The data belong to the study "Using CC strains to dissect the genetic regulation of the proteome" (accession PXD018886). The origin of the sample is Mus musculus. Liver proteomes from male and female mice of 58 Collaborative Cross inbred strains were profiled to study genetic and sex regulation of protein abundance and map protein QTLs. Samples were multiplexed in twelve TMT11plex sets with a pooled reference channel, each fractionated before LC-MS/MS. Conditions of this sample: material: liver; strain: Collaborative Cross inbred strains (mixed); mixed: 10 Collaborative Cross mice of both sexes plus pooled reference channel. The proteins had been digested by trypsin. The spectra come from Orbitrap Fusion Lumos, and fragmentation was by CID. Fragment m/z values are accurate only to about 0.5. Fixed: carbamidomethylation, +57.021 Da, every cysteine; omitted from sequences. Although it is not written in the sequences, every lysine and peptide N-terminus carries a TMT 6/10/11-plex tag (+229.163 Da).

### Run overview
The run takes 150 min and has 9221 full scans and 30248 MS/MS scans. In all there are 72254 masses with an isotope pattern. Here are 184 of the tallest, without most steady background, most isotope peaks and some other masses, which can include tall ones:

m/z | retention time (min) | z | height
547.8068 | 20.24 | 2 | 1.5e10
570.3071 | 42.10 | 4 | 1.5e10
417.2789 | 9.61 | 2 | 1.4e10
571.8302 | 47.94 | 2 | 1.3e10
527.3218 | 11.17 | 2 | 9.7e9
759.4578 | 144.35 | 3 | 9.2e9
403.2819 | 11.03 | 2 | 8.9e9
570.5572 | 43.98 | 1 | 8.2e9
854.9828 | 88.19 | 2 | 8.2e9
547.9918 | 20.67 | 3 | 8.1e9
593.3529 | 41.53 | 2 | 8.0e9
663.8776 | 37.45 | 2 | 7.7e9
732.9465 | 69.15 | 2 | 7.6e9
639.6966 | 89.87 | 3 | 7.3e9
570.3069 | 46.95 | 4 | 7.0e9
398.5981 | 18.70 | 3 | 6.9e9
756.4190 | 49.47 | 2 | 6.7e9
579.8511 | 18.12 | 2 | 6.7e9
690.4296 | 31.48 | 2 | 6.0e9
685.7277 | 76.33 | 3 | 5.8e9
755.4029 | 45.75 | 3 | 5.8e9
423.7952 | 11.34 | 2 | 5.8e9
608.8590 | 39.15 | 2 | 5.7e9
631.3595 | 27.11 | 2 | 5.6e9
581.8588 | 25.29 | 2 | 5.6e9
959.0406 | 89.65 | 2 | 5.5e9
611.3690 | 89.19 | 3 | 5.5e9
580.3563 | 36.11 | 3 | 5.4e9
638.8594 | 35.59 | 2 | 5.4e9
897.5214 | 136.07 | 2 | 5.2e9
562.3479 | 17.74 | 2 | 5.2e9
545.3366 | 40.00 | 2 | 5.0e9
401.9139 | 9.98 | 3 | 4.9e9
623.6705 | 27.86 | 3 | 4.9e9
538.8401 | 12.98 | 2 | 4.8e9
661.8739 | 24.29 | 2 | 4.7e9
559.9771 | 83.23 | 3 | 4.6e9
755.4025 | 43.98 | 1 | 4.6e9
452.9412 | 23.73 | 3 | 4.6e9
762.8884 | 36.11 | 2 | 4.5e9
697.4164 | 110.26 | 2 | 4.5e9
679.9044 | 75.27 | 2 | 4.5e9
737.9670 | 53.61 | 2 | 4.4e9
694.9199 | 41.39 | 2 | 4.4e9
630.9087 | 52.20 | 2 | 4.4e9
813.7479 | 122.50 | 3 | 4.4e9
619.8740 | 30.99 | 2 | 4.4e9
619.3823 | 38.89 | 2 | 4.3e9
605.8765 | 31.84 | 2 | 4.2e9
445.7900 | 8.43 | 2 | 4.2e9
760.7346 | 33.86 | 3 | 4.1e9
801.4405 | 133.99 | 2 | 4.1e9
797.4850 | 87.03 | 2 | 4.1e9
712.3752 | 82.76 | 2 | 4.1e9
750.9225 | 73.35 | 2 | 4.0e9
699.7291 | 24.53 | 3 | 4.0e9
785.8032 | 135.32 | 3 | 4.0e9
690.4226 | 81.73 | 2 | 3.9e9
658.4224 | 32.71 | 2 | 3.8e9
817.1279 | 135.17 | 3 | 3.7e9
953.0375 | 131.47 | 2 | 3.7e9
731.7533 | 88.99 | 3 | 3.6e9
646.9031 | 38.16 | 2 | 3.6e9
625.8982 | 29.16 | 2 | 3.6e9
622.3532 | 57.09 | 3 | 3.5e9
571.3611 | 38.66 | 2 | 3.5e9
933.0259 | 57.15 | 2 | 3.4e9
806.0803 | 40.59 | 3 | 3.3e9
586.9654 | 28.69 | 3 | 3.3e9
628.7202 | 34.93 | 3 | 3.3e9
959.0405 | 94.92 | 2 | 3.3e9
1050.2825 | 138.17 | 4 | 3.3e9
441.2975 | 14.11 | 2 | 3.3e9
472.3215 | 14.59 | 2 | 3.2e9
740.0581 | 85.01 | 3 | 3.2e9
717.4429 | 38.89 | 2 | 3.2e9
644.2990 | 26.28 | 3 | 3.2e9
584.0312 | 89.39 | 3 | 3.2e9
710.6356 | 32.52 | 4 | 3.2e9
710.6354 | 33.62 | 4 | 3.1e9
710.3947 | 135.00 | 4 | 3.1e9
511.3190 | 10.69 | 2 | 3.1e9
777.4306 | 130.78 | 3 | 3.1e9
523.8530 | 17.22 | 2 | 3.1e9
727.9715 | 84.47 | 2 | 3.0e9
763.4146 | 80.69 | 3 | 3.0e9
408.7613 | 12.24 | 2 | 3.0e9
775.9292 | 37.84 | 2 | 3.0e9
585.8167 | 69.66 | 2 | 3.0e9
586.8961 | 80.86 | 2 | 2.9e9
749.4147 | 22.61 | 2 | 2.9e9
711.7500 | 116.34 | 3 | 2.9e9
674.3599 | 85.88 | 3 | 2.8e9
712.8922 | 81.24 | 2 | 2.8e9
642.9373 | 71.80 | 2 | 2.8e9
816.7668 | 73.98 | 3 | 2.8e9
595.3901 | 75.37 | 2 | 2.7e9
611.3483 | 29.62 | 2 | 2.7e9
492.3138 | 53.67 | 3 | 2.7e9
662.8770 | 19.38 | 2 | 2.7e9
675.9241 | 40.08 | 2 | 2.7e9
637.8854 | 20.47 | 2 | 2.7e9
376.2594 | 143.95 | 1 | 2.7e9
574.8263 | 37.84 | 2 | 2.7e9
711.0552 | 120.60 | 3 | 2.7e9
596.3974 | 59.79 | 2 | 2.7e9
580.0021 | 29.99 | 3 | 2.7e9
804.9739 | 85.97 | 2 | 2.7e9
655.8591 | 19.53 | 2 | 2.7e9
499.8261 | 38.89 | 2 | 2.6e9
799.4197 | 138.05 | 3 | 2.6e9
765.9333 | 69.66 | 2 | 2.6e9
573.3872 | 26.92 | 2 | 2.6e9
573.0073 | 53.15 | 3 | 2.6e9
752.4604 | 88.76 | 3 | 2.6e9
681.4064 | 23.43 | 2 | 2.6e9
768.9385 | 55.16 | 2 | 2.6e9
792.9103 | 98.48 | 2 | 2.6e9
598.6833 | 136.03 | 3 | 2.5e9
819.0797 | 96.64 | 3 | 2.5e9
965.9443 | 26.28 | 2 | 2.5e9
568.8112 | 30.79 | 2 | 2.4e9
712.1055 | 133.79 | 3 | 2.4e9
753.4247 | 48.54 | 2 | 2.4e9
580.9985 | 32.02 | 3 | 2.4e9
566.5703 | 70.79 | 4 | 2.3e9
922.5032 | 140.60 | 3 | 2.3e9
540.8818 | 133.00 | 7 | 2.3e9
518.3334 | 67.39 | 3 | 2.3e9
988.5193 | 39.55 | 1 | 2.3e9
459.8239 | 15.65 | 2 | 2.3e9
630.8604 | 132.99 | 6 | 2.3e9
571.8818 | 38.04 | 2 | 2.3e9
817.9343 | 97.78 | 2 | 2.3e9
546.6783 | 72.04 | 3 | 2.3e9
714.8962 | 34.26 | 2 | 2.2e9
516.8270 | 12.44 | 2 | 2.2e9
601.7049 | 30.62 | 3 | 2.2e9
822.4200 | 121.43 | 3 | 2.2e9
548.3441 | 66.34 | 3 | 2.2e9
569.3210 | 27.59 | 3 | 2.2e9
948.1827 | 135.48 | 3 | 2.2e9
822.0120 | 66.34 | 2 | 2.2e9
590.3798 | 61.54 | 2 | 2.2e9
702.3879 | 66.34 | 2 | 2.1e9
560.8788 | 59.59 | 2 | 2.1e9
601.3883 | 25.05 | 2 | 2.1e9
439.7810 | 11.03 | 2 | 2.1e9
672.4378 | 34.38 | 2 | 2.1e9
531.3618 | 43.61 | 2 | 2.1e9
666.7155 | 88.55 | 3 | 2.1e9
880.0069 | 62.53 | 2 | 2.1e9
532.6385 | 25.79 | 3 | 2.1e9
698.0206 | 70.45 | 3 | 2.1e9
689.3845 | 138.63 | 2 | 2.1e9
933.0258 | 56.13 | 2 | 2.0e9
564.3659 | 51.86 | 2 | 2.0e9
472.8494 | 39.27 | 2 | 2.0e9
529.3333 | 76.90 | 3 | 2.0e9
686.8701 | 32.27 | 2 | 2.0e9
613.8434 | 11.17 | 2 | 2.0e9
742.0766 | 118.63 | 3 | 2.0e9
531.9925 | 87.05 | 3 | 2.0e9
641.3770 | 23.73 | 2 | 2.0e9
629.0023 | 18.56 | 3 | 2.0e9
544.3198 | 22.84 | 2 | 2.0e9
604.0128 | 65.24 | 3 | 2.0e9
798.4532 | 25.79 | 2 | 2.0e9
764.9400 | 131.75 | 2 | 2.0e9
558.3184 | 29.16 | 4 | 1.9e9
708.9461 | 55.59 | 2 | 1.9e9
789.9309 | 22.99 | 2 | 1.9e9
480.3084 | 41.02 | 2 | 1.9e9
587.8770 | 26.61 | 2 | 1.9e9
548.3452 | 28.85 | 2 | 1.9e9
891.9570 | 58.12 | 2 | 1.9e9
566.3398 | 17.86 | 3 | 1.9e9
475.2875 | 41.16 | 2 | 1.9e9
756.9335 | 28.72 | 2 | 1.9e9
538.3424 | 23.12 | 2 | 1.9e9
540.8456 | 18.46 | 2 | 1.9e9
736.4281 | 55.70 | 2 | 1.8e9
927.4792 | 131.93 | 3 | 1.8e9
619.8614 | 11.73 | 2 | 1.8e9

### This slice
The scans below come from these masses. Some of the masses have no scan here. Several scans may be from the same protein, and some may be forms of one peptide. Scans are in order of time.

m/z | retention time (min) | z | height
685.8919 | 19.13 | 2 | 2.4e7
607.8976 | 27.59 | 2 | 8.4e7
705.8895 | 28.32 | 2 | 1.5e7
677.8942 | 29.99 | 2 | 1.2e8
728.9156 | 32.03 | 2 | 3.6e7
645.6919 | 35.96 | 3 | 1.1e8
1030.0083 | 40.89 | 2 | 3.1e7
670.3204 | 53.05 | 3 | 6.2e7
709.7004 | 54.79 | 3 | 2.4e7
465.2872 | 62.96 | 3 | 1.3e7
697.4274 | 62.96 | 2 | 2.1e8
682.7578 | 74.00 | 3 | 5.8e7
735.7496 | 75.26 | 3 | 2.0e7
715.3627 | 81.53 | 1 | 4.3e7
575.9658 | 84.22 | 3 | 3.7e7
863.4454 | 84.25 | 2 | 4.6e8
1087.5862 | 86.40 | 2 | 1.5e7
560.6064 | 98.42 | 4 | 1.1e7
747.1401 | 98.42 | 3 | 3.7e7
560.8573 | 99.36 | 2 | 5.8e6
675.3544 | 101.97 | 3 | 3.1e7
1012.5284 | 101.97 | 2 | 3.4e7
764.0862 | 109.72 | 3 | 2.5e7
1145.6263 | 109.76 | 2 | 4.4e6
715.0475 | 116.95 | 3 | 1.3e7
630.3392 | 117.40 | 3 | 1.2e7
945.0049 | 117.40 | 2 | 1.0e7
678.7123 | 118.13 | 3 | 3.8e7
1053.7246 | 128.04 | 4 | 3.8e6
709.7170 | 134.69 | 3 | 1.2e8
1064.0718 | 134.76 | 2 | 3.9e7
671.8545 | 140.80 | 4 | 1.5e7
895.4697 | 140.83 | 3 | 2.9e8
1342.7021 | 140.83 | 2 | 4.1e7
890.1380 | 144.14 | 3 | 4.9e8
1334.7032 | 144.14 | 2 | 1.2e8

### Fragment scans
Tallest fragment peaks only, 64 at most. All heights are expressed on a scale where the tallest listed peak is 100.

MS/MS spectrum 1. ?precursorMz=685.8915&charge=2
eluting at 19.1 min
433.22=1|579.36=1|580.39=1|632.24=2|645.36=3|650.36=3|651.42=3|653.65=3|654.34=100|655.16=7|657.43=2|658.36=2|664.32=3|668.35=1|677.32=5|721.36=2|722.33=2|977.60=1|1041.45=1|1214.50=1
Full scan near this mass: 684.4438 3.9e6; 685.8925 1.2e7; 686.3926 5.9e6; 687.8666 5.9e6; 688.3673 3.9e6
Labelled peaks:
* 721.36 = y4
* 579.36 = b3
* 650.36 = b4
* 632.24 = b4-H2O
ID: TTFAPTM[+15.9949]K (prob. 90%)
From: ATP-binding cassette sub-family A member 6 (Abca6, Q8K441)

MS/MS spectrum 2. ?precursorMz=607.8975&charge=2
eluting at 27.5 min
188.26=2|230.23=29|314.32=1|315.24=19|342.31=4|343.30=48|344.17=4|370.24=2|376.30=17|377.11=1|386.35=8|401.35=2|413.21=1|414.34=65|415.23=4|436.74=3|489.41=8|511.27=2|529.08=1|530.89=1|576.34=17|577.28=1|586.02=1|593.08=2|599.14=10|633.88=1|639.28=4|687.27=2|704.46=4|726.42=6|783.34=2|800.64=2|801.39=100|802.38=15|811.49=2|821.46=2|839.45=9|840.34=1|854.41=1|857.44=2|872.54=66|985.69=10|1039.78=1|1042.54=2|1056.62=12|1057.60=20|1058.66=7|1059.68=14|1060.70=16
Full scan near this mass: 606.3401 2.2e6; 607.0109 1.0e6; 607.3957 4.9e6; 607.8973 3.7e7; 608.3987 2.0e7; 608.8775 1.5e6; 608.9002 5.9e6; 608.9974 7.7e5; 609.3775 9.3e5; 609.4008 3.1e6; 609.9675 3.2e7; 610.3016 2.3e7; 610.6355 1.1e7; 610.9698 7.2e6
Labelled peaks:
* 376.30 = y1
* 489.41 = y2
* 576.34 = y3
* 704.46 = y4
* 801.39 = y5
* 401.35 = y5²⁺
* 872.54 = y6
* 436.74 = y6²⁺
* 343.30 = b1
* 414.34 = b2
* 639.28 = b4
* 726.42 = b5
* 839.45 = b6
* 821.46 = b6-H2O
* 315.24 = a1
* 386.35 = a2
* 811.49 = a6
* 599.14 = parent-H2O²⁺
* 377.11 = y1+i
* 415.23 = b2+i
* 577.28 = y3+i
* 802.38 = y5+i
* 840.34 = b6+i
ID: IAPQSLK (prob. 99%)
From: ATP-binding cassette sub-family A member 6 (Abca6, Q8K441)

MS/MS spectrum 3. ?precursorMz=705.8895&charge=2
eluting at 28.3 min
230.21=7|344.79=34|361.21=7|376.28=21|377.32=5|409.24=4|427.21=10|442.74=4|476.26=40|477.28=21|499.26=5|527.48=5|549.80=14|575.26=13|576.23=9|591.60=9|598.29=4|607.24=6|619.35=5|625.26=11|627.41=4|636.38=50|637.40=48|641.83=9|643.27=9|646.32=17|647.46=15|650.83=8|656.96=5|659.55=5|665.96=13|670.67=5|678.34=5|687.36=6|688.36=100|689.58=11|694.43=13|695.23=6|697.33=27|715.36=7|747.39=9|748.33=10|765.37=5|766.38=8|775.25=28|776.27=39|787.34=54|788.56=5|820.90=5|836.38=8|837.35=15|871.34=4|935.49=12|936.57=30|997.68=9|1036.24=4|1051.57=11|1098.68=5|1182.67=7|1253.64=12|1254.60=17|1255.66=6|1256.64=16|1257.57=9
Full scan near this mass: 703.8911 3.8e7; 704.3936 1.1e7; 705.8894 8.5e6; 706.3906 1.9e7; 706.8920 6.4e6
Labelled peaks:
* 376.28 = y1
* 636.38 = y3
* 765.37 = y4
* 836.38 = y5
* 935.49 = y6
* 361.21 = b1
* 476.26 = b2
* 575.26 = b3
* 646.32 = b4
* 775.25 = b5
* 619.35 = y3-NH3
* 748.33 = y4-NH3
* 747.39 = y4-H2O or a5
* 377.32 = y1+i
ID: MDVAEPYK (prob. 99%)
From: Interferon regulatory factor 9 (Irf9, Q61179)

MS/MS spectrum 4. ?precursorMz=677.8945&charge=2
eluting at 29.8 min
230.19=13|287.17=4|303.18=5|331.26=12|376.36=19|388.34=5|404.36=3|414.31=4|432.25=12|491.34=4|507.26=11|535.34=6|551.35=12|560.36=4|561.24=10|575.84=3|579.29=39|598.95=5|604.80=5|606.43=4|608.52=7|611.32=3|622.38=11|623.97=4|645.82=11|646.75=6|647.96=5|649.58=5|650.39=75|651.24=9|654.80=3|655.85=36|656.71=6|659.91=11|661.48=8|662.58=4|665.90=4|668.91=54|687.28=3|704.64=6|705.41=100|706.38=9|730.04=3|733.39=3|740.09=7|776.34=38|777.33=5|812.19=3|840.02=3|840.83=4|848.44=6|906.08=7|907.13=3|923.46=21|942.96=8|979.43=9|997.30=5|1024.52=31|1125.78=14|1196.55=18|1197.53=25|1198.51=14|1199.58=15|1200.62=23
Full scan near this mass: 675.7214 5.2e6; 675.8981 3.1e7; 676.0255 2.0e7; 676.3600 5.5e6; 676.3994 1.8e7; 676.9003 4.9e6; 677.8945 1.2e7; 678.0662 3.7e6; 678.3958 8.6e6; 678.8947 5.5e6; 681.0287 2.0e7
Relative to scan 1, this peptide measures about 15.99 Da lighter. Shared peaks include that scan's b3 and b4. Shifted by that mass: that scan's y4 to 705.41.
Labelled peaks:
* 376.36 = y1
* 507.26 = y2
* 705.41 = y4
* 776.34 = y5
* 923.46 = y6
* 1024.52 = y7
* 331.26 = b1
* 432.25 = b2
* 579.29 = b3
* 650.39 = b4
* 848.44 = b6
* 979.43 = b7
* 414.31 = b2-H2O
* 561.24 = b3-H2O
* 303.18 = a1
* 404.36 = a2
* 551.35 = a3
* 622.38 = a4
* 668.91 = parent-H2O²⁺
* 651.24 = b4+i
* 706.38 = y4+i
* 777.33 = y5+i
ID: TTFAPTMK (prob. 99%)
From: ATP-binding cassette sub-family A member 6 (Abca6, Q8K441)

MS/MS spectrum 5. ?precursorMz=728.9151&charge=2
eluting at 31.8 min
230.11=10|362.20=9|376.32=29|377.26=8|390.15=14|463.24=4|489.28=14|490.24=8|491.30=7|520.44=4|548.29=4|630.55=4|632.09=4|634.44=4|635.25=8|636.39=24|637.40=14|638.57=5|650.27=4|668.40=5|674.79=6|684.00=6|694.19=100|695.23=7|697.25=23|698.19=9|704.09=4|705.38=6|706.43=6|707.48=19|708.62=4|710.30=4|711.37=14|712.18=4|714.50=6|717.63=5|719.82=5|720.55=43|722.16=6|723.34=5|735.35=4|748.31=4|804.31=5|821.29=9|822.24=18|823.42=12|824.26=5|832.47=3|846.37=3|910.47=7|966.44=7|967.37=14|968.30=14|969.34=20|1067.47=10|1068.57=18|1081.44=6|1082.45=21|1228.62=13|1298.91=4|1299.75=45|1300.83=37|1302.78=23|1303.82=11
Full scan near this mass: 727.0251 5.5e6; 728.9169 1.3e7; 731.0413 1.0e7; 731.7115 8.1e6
Labelled peaks:
* 376.32 = y1
* 489.28 = y2
* 636.39 = y3
* 735.35 = y4
* 822.24 = y5
* 966.44 = y7
* 1067.47 = y8
* 390.15 = b1
* 548.29 = b3
* 635.25 = b4
* 722.16 = b5
* 821.29 = b6
* 968.30 = b7
* 1081.44 = b8
* 362.20 = a1
* 463.24 = a2
* 719.82 = parent-H2O²⁺
* 377.26 = y1+i
* 823.42 = y5+i
ID: CTGSSVFLK (prob. 99%)
From: ATP-binding cassette sub-family A member 6 (Abca6, Q8K441)

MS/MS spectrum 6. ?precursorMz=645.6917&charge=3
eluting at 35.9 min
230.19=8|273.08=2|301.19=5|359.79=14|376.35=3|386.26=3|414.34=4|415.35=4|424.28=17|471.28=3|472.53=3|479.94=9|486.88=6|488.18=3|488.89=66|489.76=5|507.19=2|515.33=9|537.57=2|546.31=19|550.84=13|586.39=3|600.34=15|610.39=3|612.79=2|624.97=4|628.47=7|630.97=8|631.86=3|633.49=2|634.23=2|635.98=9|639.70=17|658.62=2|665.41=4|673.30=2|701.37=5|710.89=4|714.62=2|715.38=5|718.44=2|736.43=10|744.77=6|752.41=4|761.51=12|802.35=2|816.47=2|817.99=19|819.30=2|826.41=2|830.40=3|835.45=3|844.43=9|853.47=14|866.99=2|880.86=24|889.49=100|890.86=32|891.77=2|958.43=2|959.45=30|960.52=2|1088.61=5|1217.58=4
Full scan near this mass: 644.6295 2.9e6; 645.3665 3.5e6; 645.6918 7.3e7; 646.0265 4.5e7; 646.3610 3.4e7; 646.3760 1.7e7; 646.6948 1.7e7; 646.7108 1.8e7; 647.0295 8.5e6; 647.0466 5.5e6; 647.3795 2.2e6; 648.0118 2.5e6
Labelled peaks:
* 718.44 = y3
* 359.79 = y3²⁺
* 424.28 = y4²⁺
* 488.89 = y5²⁺
* 546.31 = y6²⁺
* 710.89 = y9²⁺
* 761.51 = y10²⁺
* 817.99 = y11²⁺
* 301.19 = b1
* 414.34 = b2
* 515.33 = b3
* 628.47 = b4
* 715.38 = b5
* 844.43 = b6
* 959.45 = b7
* 1088.61 = b8
* 1217.58 = b9
* 880.86 = b11²⁺
* 701.37 = y3-NH3
* 830.40 = y4-NH3
* 610.39 = b4-H2O
* 471.28 = b7-H2O²⁺
* 273.08 = a1
* 386.26 = a2
* 479.94 = b7²⁺ or y5-H2O²⁺
* 600.34 = b9-H2O²⁺ or a4
* 639.70 = parent-H2O³⁺
* 960.52 = b7+i
ID: AITISEDEEWKR (prob. 99%)
From: Cytochrome P450 3A25 (Cyp3a25, O09158)

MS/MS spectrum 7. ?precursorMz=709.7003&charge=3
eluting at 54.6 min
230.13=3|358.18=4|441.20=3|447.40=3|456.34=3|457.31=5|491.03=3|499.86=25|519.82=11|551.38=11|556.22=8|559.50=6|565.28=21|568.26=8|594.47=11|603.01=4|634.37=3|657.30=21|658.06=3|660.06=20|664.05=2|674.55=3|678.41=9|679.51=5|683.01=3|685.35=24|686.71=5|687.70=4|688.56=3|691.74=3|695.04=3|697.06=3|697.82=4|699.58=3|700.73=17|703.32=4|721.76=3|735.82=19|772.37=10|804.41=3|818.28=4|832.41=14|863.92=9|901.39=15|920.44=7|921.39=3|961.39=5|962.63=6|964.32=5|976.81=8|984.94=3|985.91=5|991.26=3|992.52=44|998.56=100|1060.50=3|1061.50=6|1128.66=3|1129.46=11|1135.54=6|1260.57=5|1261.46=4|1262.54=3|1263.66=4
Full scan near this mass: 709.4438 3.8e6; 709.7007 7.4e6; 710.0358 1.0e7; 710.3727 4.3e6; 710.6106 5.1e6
Labelled peaks:
* 657.30 = y5
* 772.37 = y6
* 901.39 = y7
* 998.56 = y8
* 499.86 = y8²⁺
* 1135.54 = y9
* 568.26 = y9²⁺
* 721.76 = y11²⁺
* 457.31 = b2
* 685.35 = b4
* 832.41 = b5
* 992.52 = b6
* 1129.46 = b7
* 565.28 = b7²⁺
* 678.41 = b9²⁺
* 735.82 = b10²⁺
* 863.92 = b12²⁺
* 920.44 = b13²⁺
* 804.41 = a5
ID: NIVEFCHPEDQQLLR (prob. 99%)
From: Aryl hydrocarbon receptor nuclear translocator (Arnt, P53762)

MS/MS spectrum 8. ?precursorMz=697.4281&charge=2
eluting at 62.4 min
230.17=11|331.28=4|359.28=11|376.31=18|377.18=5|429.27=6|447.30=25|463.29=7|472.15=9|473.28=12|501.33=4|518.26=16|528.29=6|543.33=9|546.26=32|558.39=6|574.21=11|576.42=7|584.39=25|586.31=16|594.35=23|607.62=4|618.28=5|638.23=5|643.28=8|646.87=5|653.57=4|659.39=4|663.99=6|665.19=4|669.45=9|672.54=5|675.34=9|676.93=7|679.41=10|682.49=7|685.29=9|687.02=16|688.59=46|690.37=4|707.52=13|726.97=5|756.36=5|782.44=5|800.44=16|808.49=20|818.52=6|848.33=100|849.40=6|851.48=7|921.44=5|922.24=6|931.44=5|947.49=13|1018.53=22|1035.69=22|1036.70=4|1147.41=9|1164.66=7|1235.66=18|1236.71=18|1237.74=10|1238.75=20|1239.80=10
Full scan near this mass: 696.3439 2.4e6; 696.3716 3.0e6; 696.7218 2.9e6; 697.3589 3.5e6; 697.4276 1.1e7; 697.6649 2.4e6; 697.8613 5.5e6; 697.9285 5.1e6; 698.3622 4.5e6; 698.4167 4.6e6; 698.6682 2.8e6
Labelled peaks:
* 376.31 = y1
* 447.30 = y2
* 594.35 = y3
* 707.52 = y4
* 808.49 = y5
* 921.44 = y6
* 1035.69 = y7
* 518.26 = y7²⁺
* 359.28 = b1
* 473.28 = b2
* 586.31 = b3
* 800.44 = b5
* 947.49 = b6
* 1018.53 = b7
* 429.27 = y2-H2O
* 576.42 = y3-H2O
* 690.37 = y4-NH3
* 669.45 = b4-H2O
* 782.44 = b5-H2O
* 331.28 = a1
* 558.39 = a3
* 659.39 = a4
* 688.59 = parent-H2O²⁺
* 377.18 = y1+i
* 1036.70 = y7+i
ID: ENLTLFAK (prob. 99%)
From: ATP-binding cassette sub-family A member 6 (Abca6, Q8K441)

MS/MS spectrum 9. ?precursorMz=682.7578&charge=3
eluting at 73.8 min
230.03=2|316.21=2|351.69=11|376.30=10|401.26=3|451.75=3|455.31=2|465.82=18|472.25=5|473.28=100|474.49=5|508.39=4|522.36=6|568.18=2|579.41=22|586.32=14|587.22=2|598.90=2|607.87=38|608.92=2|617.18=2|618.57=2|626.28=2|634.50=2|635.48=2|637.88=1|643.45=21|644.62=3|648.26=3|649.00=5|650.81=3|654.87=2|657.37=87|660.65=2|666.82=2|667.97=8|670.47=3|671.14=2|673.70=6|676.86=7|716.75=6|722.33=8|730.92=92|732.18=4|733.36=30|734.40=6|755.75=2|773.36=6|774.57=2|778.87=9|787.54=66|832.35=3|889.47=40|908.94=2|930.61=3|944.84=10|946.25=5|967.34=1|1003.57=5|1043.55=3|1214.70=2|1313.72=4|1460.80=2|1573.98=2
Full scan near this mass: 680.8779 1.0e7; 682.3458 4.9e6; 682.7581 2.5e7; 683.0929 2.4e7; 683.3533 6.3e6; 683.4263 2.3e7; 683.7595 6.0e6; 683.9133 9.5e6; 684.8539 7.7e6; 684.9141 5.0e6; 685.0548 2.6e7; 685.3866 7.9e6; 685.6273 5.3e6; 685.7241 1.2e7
Labelled peaks:
* 376.30 = y1
* 473.28 = y2
* 586.32 = y3
* 733.36 = y4
* 832.35 = y5
* 889.47 = y6
* 1003.57 = y7
* 351.69 = b2²⁺
* 401.26 = b3²⁺
* 930.61 = b4
* 465.82 = b4²⁺
* 1043.55 = b5
* 522.36 = b5²⁺
* 579.41 = b6²⁺
* 1214.70 = b7
* 607.87 = b7²⁺
* 1313.72 = b8
* 657.37 = b8²⁺
* 1460.80 = b9
* 1573.98 = b10
* 787.54 = b10²⁺
* 648.26 = b8-H2O²⁺
* 730.92 = b9²⁺ or y11²⁺
* 778.87 = b10-NH3²⁺ or b10-H2O²⁺
* 676.86 = parent-H2O³⁺
* 587.22 = y3+i
* 734.40 = y4+i
ID: KDVEINGVFIPK (prob. 99%)
From: Cytochrome P450 3A25 (Cyp3a25, O09158)

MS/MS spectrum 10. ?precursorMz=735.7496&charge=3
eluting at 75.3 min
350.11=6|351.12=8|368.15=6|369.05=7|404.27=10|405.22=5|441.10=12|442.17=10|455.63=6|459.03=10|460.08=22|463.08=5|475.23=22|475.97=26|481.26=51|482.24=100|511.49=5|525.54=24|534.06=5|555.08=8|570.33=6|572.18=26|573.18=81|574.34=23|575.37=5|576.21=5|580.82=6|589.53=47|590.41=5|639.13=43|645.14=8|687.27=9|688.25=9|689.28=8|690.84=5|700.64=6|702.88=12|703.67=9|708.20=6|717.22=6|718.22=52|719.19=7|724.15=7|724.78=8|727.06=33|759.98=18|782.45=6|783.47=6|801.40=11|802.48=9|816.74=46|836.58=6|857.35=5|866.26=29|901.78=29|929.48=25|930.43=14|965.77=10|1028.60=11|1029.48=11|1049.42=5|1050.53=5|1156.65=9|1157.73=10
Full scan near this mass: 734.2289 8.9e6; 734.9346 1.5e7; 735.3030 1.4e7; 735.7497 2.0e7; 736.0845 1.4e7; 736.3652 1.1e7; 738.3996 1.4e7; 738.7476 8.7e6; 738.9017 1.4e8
Labelled peaks:
* 404.27 = y4
* 475.23 = y5
* 574.34 = y6
* 687.27 = y7
* 801.40 = y8
* 929.48 = y9
* 1028.60 = y10
* 1156.65 = y11
* 836.58 = b5
* 475.97 = b6²⁺
* 1049.42 = b7
* 525.54 = b7²⁺
* 589.53 = b8²⁺
* 639.13 = b9²⁺
* 702.88 = b10²⁺
* 759.98 = b11²⁺
* 816.74 = b12²⁺
* 866.26 = b13²⁺
* 901.78 = b14²⁺
* 965.77 = b16²⁺
* 783.47 = y8-H2O
* 575.37 = y6+i
* 930.43 = y9+i
ID: LHDQLNVQVQNLVAGATR (prob. 99%)
From: ATP-binding cassette sub-family A member 6 (Abca6, Q8K441)

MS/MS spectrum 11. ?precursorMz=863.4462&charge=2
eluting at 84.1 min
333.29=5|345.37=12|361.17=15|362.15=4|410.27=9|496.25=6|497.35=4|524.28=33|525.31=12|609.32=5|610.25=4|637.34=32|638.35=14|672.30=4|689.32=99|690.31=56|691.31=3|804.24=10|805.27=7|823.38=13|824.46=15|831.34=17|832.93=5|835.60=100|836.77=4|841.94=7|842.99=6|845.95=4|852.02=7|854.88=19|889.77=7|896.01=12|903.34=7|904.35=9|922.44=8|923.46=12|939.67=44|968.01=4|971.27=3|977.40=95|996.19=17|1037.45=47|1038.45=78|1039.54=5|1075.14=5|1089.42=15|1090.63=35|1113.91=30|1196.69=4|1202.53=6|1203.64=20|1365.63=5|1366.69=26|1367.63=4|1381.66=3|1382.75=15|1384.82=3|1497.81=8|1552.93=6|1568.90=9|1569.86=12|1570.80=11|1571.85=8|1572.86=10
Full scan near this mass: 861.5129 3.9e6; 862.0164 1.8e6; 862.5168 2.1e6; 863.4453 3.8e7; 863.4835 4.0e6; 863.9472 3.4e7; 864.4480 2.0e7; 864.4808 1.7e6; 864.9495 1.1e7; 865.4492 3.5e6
Labelled peaks:
* 689.32 = y7
* 804.24 = y8
* 903.34 = y9
* 1089.42 = y10
* 1202.53 = y11
* 1365.63 = y12
* 361.17 = b1
* 524.28 = b2
* 637.34 = b3
* 823.38 = b4
* 922.44 = b5
* 1037.45 = b6
* 1381.66 = b10
* 672.30 = y7-NH3
* 904.35 = b5-H2O
* 333.29 = a1
* 496.25 = a2
* 609.32 = a3
* 345.37 = y7²⁺ or y3
* 362.15 = b1+i
* 525.31 = b2+i
* 638.35 = b3+i
* 690.31 = y7+i
* 805.27 = y8+i
ID: MYIWVDGTGEGLR (prob. 99%)
From: Glutamine synthetase (Glul, P15105)

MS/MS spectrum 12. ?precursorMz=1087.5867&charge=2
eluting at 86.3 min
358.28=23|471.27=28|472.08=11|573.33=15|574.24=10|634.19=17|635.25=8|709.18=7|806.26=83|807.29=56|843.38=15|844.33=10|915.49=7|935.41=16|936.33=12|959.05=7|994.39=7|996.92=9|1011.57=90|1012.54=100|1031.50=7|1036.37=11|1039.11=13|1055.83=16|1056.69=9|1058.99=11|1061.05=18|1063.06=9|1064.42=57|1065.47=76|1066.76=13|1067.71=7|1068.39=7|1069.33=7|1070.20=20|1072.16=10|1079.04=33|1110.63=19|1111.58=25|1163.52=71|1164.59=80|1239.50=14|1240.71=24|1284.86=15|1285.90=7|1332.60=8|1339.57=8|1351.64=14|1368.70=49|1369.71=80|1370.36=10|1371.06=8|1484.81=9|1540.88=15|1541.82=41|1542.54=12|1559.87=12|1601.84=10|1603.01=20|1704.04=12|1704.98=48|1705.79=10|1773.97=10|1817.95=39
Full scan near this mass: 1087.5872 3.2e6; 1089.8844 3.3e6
Labelled peaks:
* 843.38 = y9
* 1011.57 = y11
* 1110.63 = y12
* 1368.70 = y14
* 358.28 = b1
* 471.27 = b2
* 634.19 = b3
* 806.26 = b5
* 935.41 = b6
* 1064.42 = b7
* 1163.52 = b8
* 994.39 = y11-NH3
* 1351.64 = y14-NH3
* 1036.37 = a7
* 1540.88 = y16 or b13-H2O
* 472.08 = b2+i
* 635.25 = b3+i
* 844.33 = y9+i
* 936.33 = b6+i
ID: QLYGDEEVPAGGIITGIGR (prob. 90%)
From: Methylcrotonoyl-CoA carboxylase beta chain, mitochondrial (Mccc2, Q3ULD5)

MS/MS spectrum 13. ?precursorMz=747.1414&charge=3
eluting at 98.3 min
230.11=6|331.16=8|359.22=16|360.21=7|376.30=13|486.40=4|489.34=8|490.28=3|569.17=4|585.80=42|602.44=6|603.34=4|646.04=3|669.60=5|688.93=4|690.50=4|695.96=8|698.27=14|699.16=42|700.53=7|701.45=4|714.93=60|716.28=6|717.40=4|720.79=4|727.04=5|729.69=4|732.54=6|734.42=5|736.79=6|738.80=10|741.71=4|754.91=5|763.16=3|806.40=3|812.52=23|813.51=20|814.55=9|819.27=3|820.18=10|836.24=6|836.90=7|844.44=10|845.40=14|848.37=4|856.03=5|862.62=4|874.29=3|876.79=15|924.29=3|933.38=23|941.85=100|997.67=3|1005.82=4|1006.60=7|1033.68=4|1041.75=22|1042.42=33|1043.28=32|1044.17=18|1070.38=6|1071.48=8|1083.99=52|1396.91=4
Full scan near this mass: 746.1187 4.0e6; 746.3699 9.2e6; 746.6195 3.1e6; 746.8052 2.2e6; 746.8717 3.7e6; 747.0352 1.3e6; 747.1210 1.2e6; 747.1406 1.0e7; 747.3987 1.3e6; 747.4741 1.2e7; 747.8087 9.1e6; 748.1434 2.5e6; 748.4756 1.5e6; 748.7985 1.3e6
Labelled peaks:
* 376.30 = y1
* 489.34 = y2
* 602.44 = y3
* 812.52 = y5
* 585.80 = y6²⁺
* 836.24 = y10²⁺
* 359.22 = b1
* 716.28 = b4
* 844.44 = b5
* 331.16 = a1
* 698.27 = y8²⁺ or b4-H2O
* 490.28 = y2+i
* 717.40 = b4+i
ID: EPIFQPEKPIILK (prob. 99%)
From: Cytochrome P450 3A25 (Cyp3a25, O09158)

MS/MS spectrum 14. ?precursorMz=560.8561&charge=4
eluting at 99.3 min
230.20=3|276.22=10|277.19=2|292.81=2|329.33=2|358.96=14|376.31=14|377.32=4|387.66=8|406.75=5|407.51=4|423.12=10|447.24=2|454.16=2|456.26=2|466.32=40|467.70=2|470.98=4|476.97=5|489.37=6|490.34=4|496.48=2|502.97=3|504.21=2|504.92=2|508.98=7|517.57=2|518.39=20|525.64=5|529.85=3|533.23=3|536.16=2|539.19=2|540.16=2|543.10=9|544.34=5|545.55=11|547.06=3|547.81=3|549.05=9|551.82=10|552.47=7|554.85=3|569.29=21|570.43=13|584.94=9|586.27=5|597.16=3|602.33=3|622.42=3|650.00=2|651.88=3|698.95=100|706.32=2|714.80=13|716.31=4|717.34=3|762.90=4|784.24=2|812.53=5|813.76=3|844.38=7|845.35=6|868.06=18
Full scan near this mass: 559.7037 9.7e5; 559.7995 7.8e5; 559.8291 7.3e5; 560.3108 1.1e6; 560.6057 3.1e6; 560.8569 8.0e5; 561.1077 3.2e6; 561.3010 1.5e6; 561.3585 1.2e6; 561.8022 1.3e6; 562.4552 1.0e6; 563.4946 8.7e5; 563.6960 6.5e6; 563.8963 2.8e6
Labelled peaks:
* 376.31 = y1
* 489.37 = y2
* 602.33 = y3
* 812.53 = y5
* 698.95 = y8²⁺
* 466.32 = y8³⁺
* 456.26 = b2
* 569.29 = b3
* 716.31 = b4
* 844.38 = b5
* 714.80 = b8²⁺
* 377.32 = y1+i
ID: EPIFQPEKPIILK as its M+1 isotope (prob. 95%) / EPIFQ[+0.9840]PEKPIILK (prob. 5%)
From: Cytochrome P450 3A25 (Cyp3a25, O09158)

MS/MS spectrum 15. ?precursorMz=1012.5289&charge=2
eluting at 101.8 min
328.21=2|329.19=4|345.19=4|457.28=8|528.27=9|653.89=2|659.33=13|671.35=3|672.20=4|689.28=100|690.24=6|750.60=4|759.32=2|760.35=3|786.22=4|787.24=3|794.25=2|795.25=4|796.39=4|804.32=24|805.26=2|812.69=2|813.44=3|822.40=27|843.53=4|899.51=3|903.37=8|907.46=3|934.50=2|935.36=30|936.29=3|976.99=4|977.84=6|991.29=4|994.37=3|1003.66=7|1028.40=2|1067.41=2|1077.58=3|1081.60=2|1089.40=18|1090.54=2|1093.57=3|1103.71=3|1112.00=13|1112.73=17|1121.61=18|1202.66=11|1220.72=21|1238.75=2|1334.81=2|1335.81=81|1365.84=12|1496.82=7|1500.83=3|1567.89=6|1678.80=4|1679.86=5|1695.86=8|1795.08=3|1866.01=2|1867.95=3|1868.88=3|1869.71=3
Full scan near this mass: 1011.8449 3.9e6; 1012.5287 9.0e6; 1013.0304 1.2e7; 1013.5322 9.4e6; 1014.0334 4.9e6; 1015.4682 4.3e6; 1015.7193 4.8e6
Relative to scan 11, the neutral mass is about 298.17 Da heavier. Recurring here: scan 11's y7, y9, y10 and y12. Shifted by that mass: scan 11's b1 to 659.33 (b4 here), b2 to 822.40 (b5 here), b3 to 935.36 (b6 here), b4 to 1121.61 (b7 here), b5 to 1220.72 (b8 here).
Labelled peaks:
* 345.19 = y3
* 689.28 = y7
* 903.37 = y9
* 1089.40 = y10
* 1365.84 = y12
* 1496.82 = y13
* 1567.89 = y14
* 1695.86 = y15
* 329.19 = b1
* 528.27 = b3
* 659.33 = b4
* 822.40 = b5
* 935.36 = b6
* 1121.61 = b7
* 1220.72 = b8
* 1335.81 = b9
* 1679.86 = b13
* 328.21 = y3-NH3
* 671.35 = y7-H2O
* 672.20 = y7-NH3
* 786.22 = y8-H2O
* 1678.80 = y15-NH3
* 1103.71 = b7-H2O
* 907.46 = a6
* 1093.57 = a7
* 804.32 = y8 or b5-H2O
* 1202.66 = y11 or b8-H2O
* 1003.66 = parent-H2O²⁺
* 690.24 = y7+i
* 936.29 = b6+i
* 1090.54 = y10+i
ID: VQAMYIWVDGTGEGLR (prob. 99%)
From: Glutamine synthetase (Glul, P15105)

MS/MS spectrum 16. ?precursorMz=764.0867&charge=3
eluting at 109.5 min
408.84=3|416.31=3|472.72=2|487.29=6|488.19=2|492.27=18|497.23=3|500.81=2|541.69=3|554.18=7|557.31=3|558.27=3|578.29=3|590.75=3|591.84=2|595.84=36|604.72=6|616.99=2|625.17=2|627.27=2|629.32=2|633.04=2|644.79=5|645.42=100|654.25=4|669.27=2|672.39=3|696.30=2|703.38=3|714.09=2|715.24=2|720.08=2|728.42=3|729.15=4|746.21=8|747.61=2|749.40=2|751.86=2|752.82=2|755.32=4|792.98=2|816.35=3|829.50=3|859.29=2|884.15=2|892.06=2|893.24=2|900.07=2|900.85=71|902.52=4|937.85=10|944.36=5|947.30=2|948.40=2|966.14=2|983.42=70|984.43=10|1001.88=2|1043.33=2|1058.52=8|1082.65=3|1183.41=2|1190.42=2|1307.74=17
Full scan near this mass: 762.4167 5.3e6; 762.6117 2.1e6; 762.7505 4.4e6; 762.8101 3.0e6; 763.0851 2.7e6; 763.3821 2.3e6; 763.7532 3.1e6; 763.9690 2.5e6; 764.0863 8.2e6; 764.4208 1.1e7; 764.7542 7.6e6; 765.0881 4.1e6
Labelled peaks:
* 416.31 = y3
* 487.29 = y4
* 558.27 = y5
* 629.32 = y6
* 829.50 = y8
* 983.42 = y10
* 492.27 = y10²⁺
* 1082.65 = y11
* 541.69 = y11²⁺
* 703.38 = b5
* 816.35 = b6
* 944.36 = b7
* 1307.74 = b10
* 902.52 = b16²⁺
* 937.85 = b17²⁺
* 1058.52 = b19²⁺
* 645.42 = b10-H2O²⁺
* 488.19 = y4+i
* 984.43 = y10+i
ID: ATGMLLQYTVPGAEAAAQLR (prob. 99%)
From: Zinc finger FYVE domain-containing protein 21 (Zfyve21, Q8VCM3)

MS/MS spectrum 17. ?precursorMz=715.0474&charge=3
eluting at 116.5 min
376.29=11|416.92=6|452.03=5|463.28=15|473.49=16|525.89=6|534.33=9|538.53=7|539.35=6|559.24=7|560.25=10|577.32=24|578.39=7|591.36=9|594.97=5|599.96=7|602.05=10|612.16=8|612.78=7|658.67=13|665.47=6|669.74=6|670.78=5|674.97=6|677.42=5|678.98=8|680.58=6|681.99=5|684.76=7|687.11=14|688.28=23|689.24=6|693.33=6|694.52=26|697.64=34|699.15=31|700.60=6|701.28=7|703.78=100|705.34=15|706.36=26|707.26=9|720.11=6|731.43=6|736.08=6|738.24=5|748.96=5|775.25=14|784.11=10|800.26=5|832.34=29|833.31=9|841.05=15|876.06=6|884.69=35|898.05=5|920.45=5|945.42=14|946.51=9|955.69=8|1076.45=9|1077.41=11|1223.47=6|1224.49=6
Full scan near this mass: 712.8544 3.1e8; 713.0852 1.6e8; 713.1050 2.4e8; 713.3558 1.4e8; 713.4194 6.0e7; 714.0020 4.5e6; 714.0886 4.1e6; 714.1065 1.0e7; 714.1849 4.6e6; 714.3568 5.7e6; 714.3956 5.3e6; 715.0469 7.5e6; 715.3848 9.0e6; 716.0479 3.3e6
Labelled peaks:
* 376.29 = y1
* 463.28 = y2
* 577.32 = y3
* 705.34 = y4
* 920.45 = y6
* 534.33 = y7²⁺
* 599.96 = y8²⁺
* 591.36 = b3
* 832.34 = b5
* 945.42 = b6
* 1076.45 = b7
* 1223.47 = b8
* 612.16 = b8²⁺
* 784.11 = b11²⁺
* 841.05 = b12²⁺
* 884.69 = b13²⁺
* 559.24 = y3-H2O
* 560.25 = y3-NH3
* 688.28 = y4-NH3
* 578.39 = y3+i
* 689.24 = y4-NH3+i
* 833.31 = b5+i
* 946.51 = b6+i
* 1224.49 = b8+i
ID: VDFLQLMM[+15.9949]NTQNSK (prob. 98%)
From: Cytochrome P450 3A25 (Cyp3a25, O09158)

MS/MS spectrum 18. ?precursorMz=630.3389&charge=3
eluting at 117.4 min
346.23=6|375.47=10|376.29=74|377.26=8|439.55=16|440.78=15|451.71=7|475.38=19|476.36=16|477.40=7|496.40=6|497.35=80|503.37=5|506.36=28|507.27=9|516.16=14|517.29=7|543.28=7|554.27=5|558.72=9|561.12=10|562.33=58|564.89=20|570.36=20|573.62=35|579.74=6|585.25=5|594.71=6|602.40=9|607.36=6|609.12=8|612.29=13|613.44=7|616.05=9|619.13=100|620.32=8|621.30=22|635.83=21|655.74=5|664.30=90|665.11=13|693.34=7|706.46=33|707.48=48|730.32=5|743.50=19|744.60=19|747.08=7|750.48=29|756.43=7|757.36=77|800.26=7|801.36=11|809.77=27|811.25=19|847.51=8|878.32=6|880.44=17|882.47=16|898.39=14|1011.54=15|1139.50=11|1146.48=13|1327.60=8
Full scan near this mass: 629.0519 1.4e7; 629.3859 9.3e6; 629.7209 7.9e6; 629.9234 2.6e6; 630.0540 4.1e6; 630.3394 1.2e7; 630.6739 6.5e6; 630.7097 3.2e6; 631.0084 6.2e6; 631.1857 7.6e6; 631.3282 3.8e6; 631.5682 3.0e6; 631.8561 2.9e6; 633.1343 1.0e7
Labelled peaks:
* 376.29 = y1
* 562.33 = y2
* 619.13 = y3
* 750.48 = y4
* 878.32 = y5
* 496.40 = y6²⁺
* 811.25 = b5
* 898.39 = b6
* 1011.54 = b7
* 506.36 = b7²⁺
* 1139.50 = b8
* 570.36 = b8²⁺
* 635.83 = b9²⁺
* 1327.60 = b10
* 757.36 = b11²⁺
* 602.40 = y3-NH3
* 880.44 = b6-H2O
* 497.35 = b7-H2O²⁺
* 664.30 = b4 or b10²⁺
* 377.26 = y1+i
* 620.32 = y3+i
ID: YGDVFSLQMGWK (prob. 99%)
From: Cytochrome P450 2D10 (Cyp2d10, P24456) (or a close relative)

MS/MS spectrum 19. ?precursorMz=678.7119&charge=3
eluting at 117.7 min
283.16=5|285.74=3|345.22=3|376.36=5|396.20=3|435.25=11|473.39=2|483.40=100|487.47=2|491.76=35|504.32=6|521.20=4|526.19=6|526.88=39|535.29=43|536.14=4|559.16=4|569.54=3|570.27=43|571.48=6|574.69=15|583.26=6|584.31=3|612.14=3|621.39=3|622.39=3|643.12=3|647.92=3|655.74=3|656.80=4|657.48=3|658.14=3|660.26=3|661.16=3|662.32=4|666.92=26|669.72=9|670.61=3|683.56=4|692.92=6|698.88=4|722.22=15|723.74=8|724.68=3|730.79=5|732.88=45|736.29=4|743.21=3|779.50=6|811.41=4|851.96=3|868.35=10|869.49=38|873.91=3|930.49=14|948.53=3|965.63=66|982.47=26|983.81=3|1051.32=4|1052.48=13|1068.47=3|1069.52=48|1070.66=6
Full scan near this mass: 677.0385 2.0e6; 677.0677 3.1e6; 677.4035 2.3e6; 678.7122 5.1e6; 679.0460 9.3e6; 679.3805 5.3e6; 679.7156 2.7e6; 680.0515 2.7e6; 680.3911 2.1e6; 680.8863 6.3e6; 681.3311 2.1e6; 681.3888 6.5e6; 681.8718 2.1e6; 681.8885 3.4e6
Labelled peaks:
* 345.22 = y3
* 570.27 = y5
* 811.41 = y7
* 868.35 = y8
* 965.63 = y9
* 483.40 = y9²⁺
* 1052.48 = y10
* 526.88 = y10²⁺
* 583.26 = y11²⁺
* 656.80 = y12²⁺
* 559.16 = b3
* 722.22 = b4
* 869.49 = b5
* 982.47 = b6
* 491.76 = b6²⁺
* 1069.52 = b7
* 535.29 = b7²⁺
* 732.88 = b11²⁺
* 930.49 = b15²⁺
* 723.74 = b11-H2O²⁺
* 435.25 = y8²⁺ or b5²⁺
* 1070.66 = b7+i
ID: TDLYFLSPGQLPQGLR (prob. 99%)
From: ATP-binding cassette sub-family A member 6 (Abca6, Q8K441)

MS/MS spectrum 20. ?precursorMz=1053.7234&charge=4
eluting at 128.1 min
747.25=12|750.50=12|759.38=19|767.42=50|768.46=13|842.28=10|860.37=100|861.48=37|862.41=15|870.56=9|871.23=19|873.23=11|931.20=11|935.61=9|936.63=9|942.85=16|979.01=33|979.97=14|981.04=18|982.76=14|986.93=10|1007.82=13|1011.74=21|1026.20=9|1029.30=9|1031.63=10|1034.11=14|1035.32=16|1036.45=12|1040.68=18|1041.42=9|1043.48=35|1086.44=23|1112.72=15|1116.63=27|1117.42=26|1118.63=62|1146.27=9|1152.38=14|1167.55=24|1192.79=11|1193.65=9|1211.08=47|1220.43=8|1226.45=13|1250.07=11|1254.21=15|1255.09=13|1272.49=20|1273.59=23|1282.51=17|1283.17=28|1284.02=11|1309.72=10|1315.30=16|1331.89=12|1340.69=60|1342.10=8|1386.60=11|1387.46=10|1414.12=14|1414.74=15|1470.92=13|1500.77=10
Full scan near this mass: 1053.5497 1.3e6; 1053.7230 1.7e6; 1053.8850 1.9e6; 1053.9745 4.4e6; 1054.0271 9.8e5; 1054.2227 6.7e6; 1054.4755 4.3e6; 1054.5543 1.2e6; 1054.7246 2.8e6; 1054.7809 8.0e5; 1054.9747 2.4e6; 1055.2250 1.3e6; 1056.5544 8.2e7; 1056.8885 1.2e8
Labelled peaks:
* 873.23 = y7
* 979.01 = y17²⁺
* 1116.63 = y19²⁺
* 1254.21 = y22²⁺
* 1282.51 = y23²⁺
* 747.25 = b4
* 860.37 = b5
* 1086.44 = b7
* 1272.49 = b8
* 1386.60 = b9
* 767.42 = b10²⁺
* 842.28 = b5-H2O or y14²⁺
* 861.48 = b5+i
* 1387.46 = b9+i
ID: CVEELPEWNFDGSSTFQSEGSNSDMYLHPVAM[+15.9949]FR (prob. 70%) / CVEELPEWNFDGSSTFQSEGSNSDM[+15.9949]YLHPVAMFR (prob. 15%)
From: Glutamine synthetase (Glul, P15105)

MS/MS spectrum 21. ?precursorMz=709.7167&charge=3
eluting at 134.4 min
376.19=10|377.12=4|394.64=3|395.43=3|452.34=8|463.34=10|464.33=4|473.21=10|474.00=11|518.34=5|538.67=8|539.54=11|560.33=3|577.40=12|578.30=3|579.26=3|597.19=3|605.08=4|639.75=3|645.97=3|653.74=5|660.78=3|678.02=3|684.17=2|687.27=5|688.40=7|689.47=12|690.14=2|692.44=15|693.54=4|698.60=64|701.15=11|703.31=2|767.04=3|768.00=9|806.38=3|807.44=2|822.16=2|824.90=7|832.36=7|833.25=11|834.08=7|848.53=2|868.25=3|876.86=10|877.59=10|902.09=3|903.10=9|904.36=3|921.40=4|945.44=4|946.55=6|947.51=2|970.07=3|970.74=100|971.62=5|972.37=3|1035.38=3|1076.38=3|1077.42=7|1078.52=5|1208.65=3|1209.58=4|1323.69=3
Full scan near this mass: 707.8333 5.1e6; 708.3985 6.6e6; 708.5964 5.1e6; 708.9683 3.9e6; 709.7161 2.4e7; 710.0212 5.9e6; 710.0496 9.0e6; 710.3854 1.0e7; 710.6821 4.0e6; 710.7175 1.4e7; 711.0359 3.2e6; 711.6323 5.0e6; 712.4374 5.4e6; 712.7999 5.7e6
Relative to scan 17, this peptide measures about 15.99 Da lighter. The peaks in common include scan 17's b5, b6, y1, y2 and y3. Shifted by that mass, divided by the ion's charge: scan 17's b12²⁺ to 833.25, b13²⁺ to 876.86.
Labelled peaks:
* 376.19 = y1
* 463.34 = y2
* 577.40 = y3
* 806.38 = y5
* 832.36 = b5
* 945.44 = b6
* 473.21 = b6²⁺
* 538.67 = b7²⁺
* 833.25 = b12²⁺
* 876.86 = b13²⁺
* 560.33 = y3-NH3
* 688.40 = y4-NH3
* 377.12 = y1+i
* 464.33 = y2+i
* 578.30 = y3+i
ID: VDFLQLMMNTQNSK (prob. 99%)
From: Cytochrome P450 3A25 (Cyp3a25, O09158)

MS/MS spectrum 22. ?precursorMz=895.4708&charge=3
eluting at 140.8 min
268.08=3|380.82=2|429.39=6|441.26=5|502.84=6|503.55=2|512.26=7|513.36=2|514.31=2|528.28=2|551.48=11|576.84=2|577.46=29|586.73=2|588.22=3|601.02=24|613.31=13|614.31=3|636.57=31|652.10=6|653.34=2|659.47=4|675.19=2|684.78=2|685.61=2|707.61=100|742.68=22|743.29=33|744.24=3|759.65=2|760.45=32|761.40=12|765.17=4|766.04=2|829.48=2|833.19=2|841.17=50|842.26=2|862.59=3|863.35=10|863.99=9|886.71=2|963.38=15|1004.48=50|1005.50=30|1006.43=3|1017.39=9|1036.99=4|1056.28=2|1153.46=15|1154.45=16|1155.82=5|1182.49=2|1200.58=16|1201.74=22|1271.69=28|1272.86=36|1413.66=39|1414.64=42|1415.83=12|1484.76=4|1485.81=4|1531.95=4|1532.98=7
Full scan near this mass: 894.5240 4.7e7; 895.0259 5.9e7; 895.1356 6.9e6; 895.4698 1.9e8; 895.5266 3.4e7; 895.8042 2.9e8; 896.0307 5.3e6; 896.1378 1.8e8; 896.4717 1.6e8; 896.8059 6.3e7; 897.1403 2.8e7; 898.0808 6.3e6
Labelled peaks:
* 652.10 = y5
* 765.17 = y6
* 1153.46 = y9
* 577.46 = y9²⁺
* 1413.66 = y11
* 707.61 = y11²⁺
* 1484.76 = y12
* 743.29 = y12²⁺
* 841.17 = y14²⁺
* 963.38 = y16²⁺
* 1036.99 = y17²⁺
* 613.31 = b4
* 760.45 = b5
* 1004.48 = b7
* 551.48 = b8²⁺
* 1200.58 = b9
* 601.02 = b9²⁺
* 1271.69 = b10
* 636.57 = b10²⁺
* 684.78 = b11²⁺
* 1531.95 = b12
* 1017.39 = b16²⁺
* 829.48 = a6
* 614.31 = b4+i
* 761.40 = b5+i
* 766.04 = y6+i
* 1005.50 = b7+i
* 1414.64 = y11+i
* 1485.81 = y12+i
ID: NLGVFPFPVAPYPYQLCAVM[+15.9949]R (prob. 99%)
From: Cytochrome P450 2D10 (Cyp2d10, P24456)

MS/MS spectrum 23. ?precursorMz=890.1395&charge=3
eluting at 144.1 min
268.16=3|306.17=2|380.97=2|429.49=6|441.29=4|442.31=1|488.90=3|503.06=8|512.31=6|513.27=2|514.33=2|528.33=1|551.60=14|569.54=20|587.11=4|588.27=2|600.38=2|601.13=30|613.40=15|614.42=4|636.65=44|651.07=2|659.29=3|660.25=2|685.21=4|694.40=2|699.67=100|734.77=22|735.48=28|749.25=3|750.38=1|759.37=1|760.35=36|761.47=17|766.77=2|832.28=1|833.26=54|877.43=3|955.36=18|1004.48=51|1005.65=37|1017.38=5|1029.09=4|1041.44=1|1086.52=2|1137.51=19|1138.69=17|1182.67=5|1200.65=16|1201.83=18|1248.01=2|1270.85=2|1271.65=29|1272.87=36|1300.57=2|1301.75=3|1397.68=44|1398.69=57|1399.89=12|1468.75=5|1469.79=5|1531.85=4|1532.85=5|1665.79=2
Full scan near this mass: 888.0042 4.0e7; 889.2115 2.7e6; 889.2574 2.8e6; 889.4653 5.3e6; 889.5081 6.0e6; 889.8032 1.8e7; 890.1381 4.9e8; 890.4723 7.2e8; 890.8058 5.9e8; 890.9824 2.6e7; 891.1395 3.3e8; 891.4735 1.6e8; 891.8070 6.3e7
Against scan 22, the neutral mass is about 15.99 Da lighter. The peaks in common include that scan's b8²⁺, b9, b9²⁺, b10, b10²⁺, b11²⁺, b12 and b16²⁺. Shifted by that mass, divided by the ion's charge: that scan's y6 to 749.25, y9 to 1137.51, y9²⁺ to 569.54, y11 to 1397.68, y11²⁺ to 699.67.
Labelled peaks:
* 749.25 = y6
* 877.43 = y7
* 1137.51 = y9
* 569.54 = y9²⁺
* 1300.57 = y10
* 1397.68 = y11
* 699.67 = y11²⁺
* 1468.75 = y12
* 734.77 = y12²⁺
* 833.26 = y14²⁺
* 955.36 = y16²⁺
* 514.33 = b3
* 613.40 = b4
* 760.35 = b5
* 1004.48 = b7
* 503.06 = b7²⁺
* 551.60 = b8²⁺
* 1200.65 = b9
* 601.13 = b9²⁺
* 1271.65 = b10
* 636.65 = b10²⁺
* 685.21 = b11²⁺
* 1531.85 = b12
* 1017.38 = b16²⁺
* 614.42 = b4+i
* 750.38 = y6+i
* 761.47 = b5+i
* 1005.65 = b7+i
* 1469.79 = y12+i
ID: NLGVFPFPVAPYPYQLCAVMR (prob. 99%)
From: Cytochrome P450 2D10 (Cyp2d10, P24456)

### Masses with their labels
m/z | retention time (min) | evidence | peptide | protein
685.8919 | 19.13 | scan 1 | TTFAPTM[+15.9949]K | Abca6
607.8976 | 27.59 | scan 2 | IAPQSLK | Abca6
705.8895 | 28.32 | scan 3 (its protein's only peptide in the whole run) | MDVAEPYK | Irf9 (rests on one peptide)
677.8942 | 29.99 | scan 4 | TTFAPTMK | Abca6
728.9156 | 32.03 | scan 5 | CTGSSVFLK | Abca6
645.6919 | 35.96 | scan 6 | AITISEDEEWKR | Cyp3a25
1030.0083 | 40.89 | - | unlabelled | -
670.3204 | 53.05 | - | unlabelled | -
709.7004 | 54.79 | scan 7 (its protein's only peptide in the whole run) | NIVEFCHPEDQQLLR | Arnt (rests on one peptide)
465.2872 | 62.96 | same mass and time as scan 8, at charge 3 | ENLTLFAK | Abca6
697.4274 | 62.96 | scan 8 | ENLTLFAK | Abca6
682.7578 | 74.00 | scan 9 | KDVEINGVFIPK | Cyp3a25
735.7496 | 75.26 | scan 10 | LHDQLNVQVQNLVAGATR | Abca6
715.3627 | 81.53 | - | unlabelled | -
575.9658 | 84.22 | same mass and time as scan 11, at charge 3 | MYIWVDGTGEGLR | Glul
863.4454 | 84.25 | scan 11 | MYIWVDGTGEGLR | Glul
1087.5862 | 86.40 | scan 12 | QLYGDEEVPAGGIITGIGR | Mccc2
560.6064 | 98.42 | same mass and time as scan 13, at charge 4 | EPIFQPEKPIILK | Cyp3a25
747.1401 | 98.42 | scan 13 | EPIFQPEKPIILK | Cyp3a25
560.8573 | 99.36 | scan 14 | EPIFQPEKPIILK as its M+1 isotope | Cyp3a25
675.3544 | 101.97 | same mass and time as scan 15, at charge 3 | VQAMYIWVDGTGEGLR | Glul
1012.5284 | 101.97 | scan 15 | VQAMYIWVDGTGEGLR | Glul
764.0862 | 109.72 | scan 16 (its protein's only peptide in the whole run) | ATGMLLQYTVPGAEAAAQLR | Zfyve21 (rests on one peptide)
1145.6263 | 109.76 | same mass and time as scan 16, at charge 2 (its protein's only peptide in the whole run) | ATGMLLQYTVPGAEAAAQLR | Zfyve21 (rests on one peptide)
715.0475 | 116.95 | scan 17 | VDFLQLMM[+15.9949]NTQNSK | Cyp3a25
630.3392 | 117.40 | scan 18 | YGDVFSLQMGWK | Cyp2d10 (or a close relative)
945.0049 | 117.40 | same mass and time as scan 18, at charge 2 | YGDVFSLQMGWK | Cyp2d10 (or a close relative)
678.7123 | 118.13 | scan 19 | TDLYFLSPGQLPQGLR | Abca6
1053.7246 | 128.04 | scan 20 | CVEELPEWNFDGSSTFQSEGSNSDMYLHPVAM[+15.9949]FR (site uncertain) | Glul
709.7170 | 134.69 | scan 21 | VDFLQLMMNTQNSK | Cyp3a25
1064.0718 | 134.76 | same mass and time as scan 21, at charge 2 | VDFLQLMMNTQNSK | Cyp3a25
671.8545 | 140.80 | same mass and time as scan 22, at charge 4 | NLGVFPFPVAPYPYQLCAVM[+15.9949]R | Cyp2d10
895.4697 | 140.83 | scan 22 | NLGVFPFPVAPYPYQLCAVM[+15.9949]R | Cyp2d10
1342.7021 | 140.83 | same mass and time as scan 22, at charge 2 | NLGVFPFPVAPYPYQLCAVM[+15.9949]R | Cyp2d10
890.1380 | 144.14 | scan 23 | NLGVFPFPVAPYPYQLCAVMR | Cyp2d10
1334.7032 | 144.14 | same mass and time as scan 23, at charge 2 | NLGVFPFPVAPYPYQLCAVMR | Cyp2d10

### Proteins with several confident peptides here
- Scans 1, 2, 4, 5, 8, 10 and 19: 6 peptides of ATP-binding cassette sub-family A member 6 (Abca6, Q8K441). These scans cover residues 93-100, 575-582, 693-701, 889-904, 1234-1240 and 1409-1426 of its 1624 residues.
- Scans 6, 9, 13, 14, 17 and 21: 4 peptides of Cytochrome P450 3A25 (Cyp3a25, O09158). These scans cover residues 117-128, 269-282, 379-390 and 480-492 of its 503 residues.
- Scans 11, 15 and 20: 3 peptides of Glutamine synthetase (Glul, P15105). These scans cover residues 26-41 and 53-86 of its 373 residues.
- Scans 18, 22 and 23: 2 peptides of Cytochrome P450 2D10 (Cyp2d10, P24456). These scans cover residues 68-79 and 480-500 of its 504 residues. 1 of the peptides could also come from a close relative.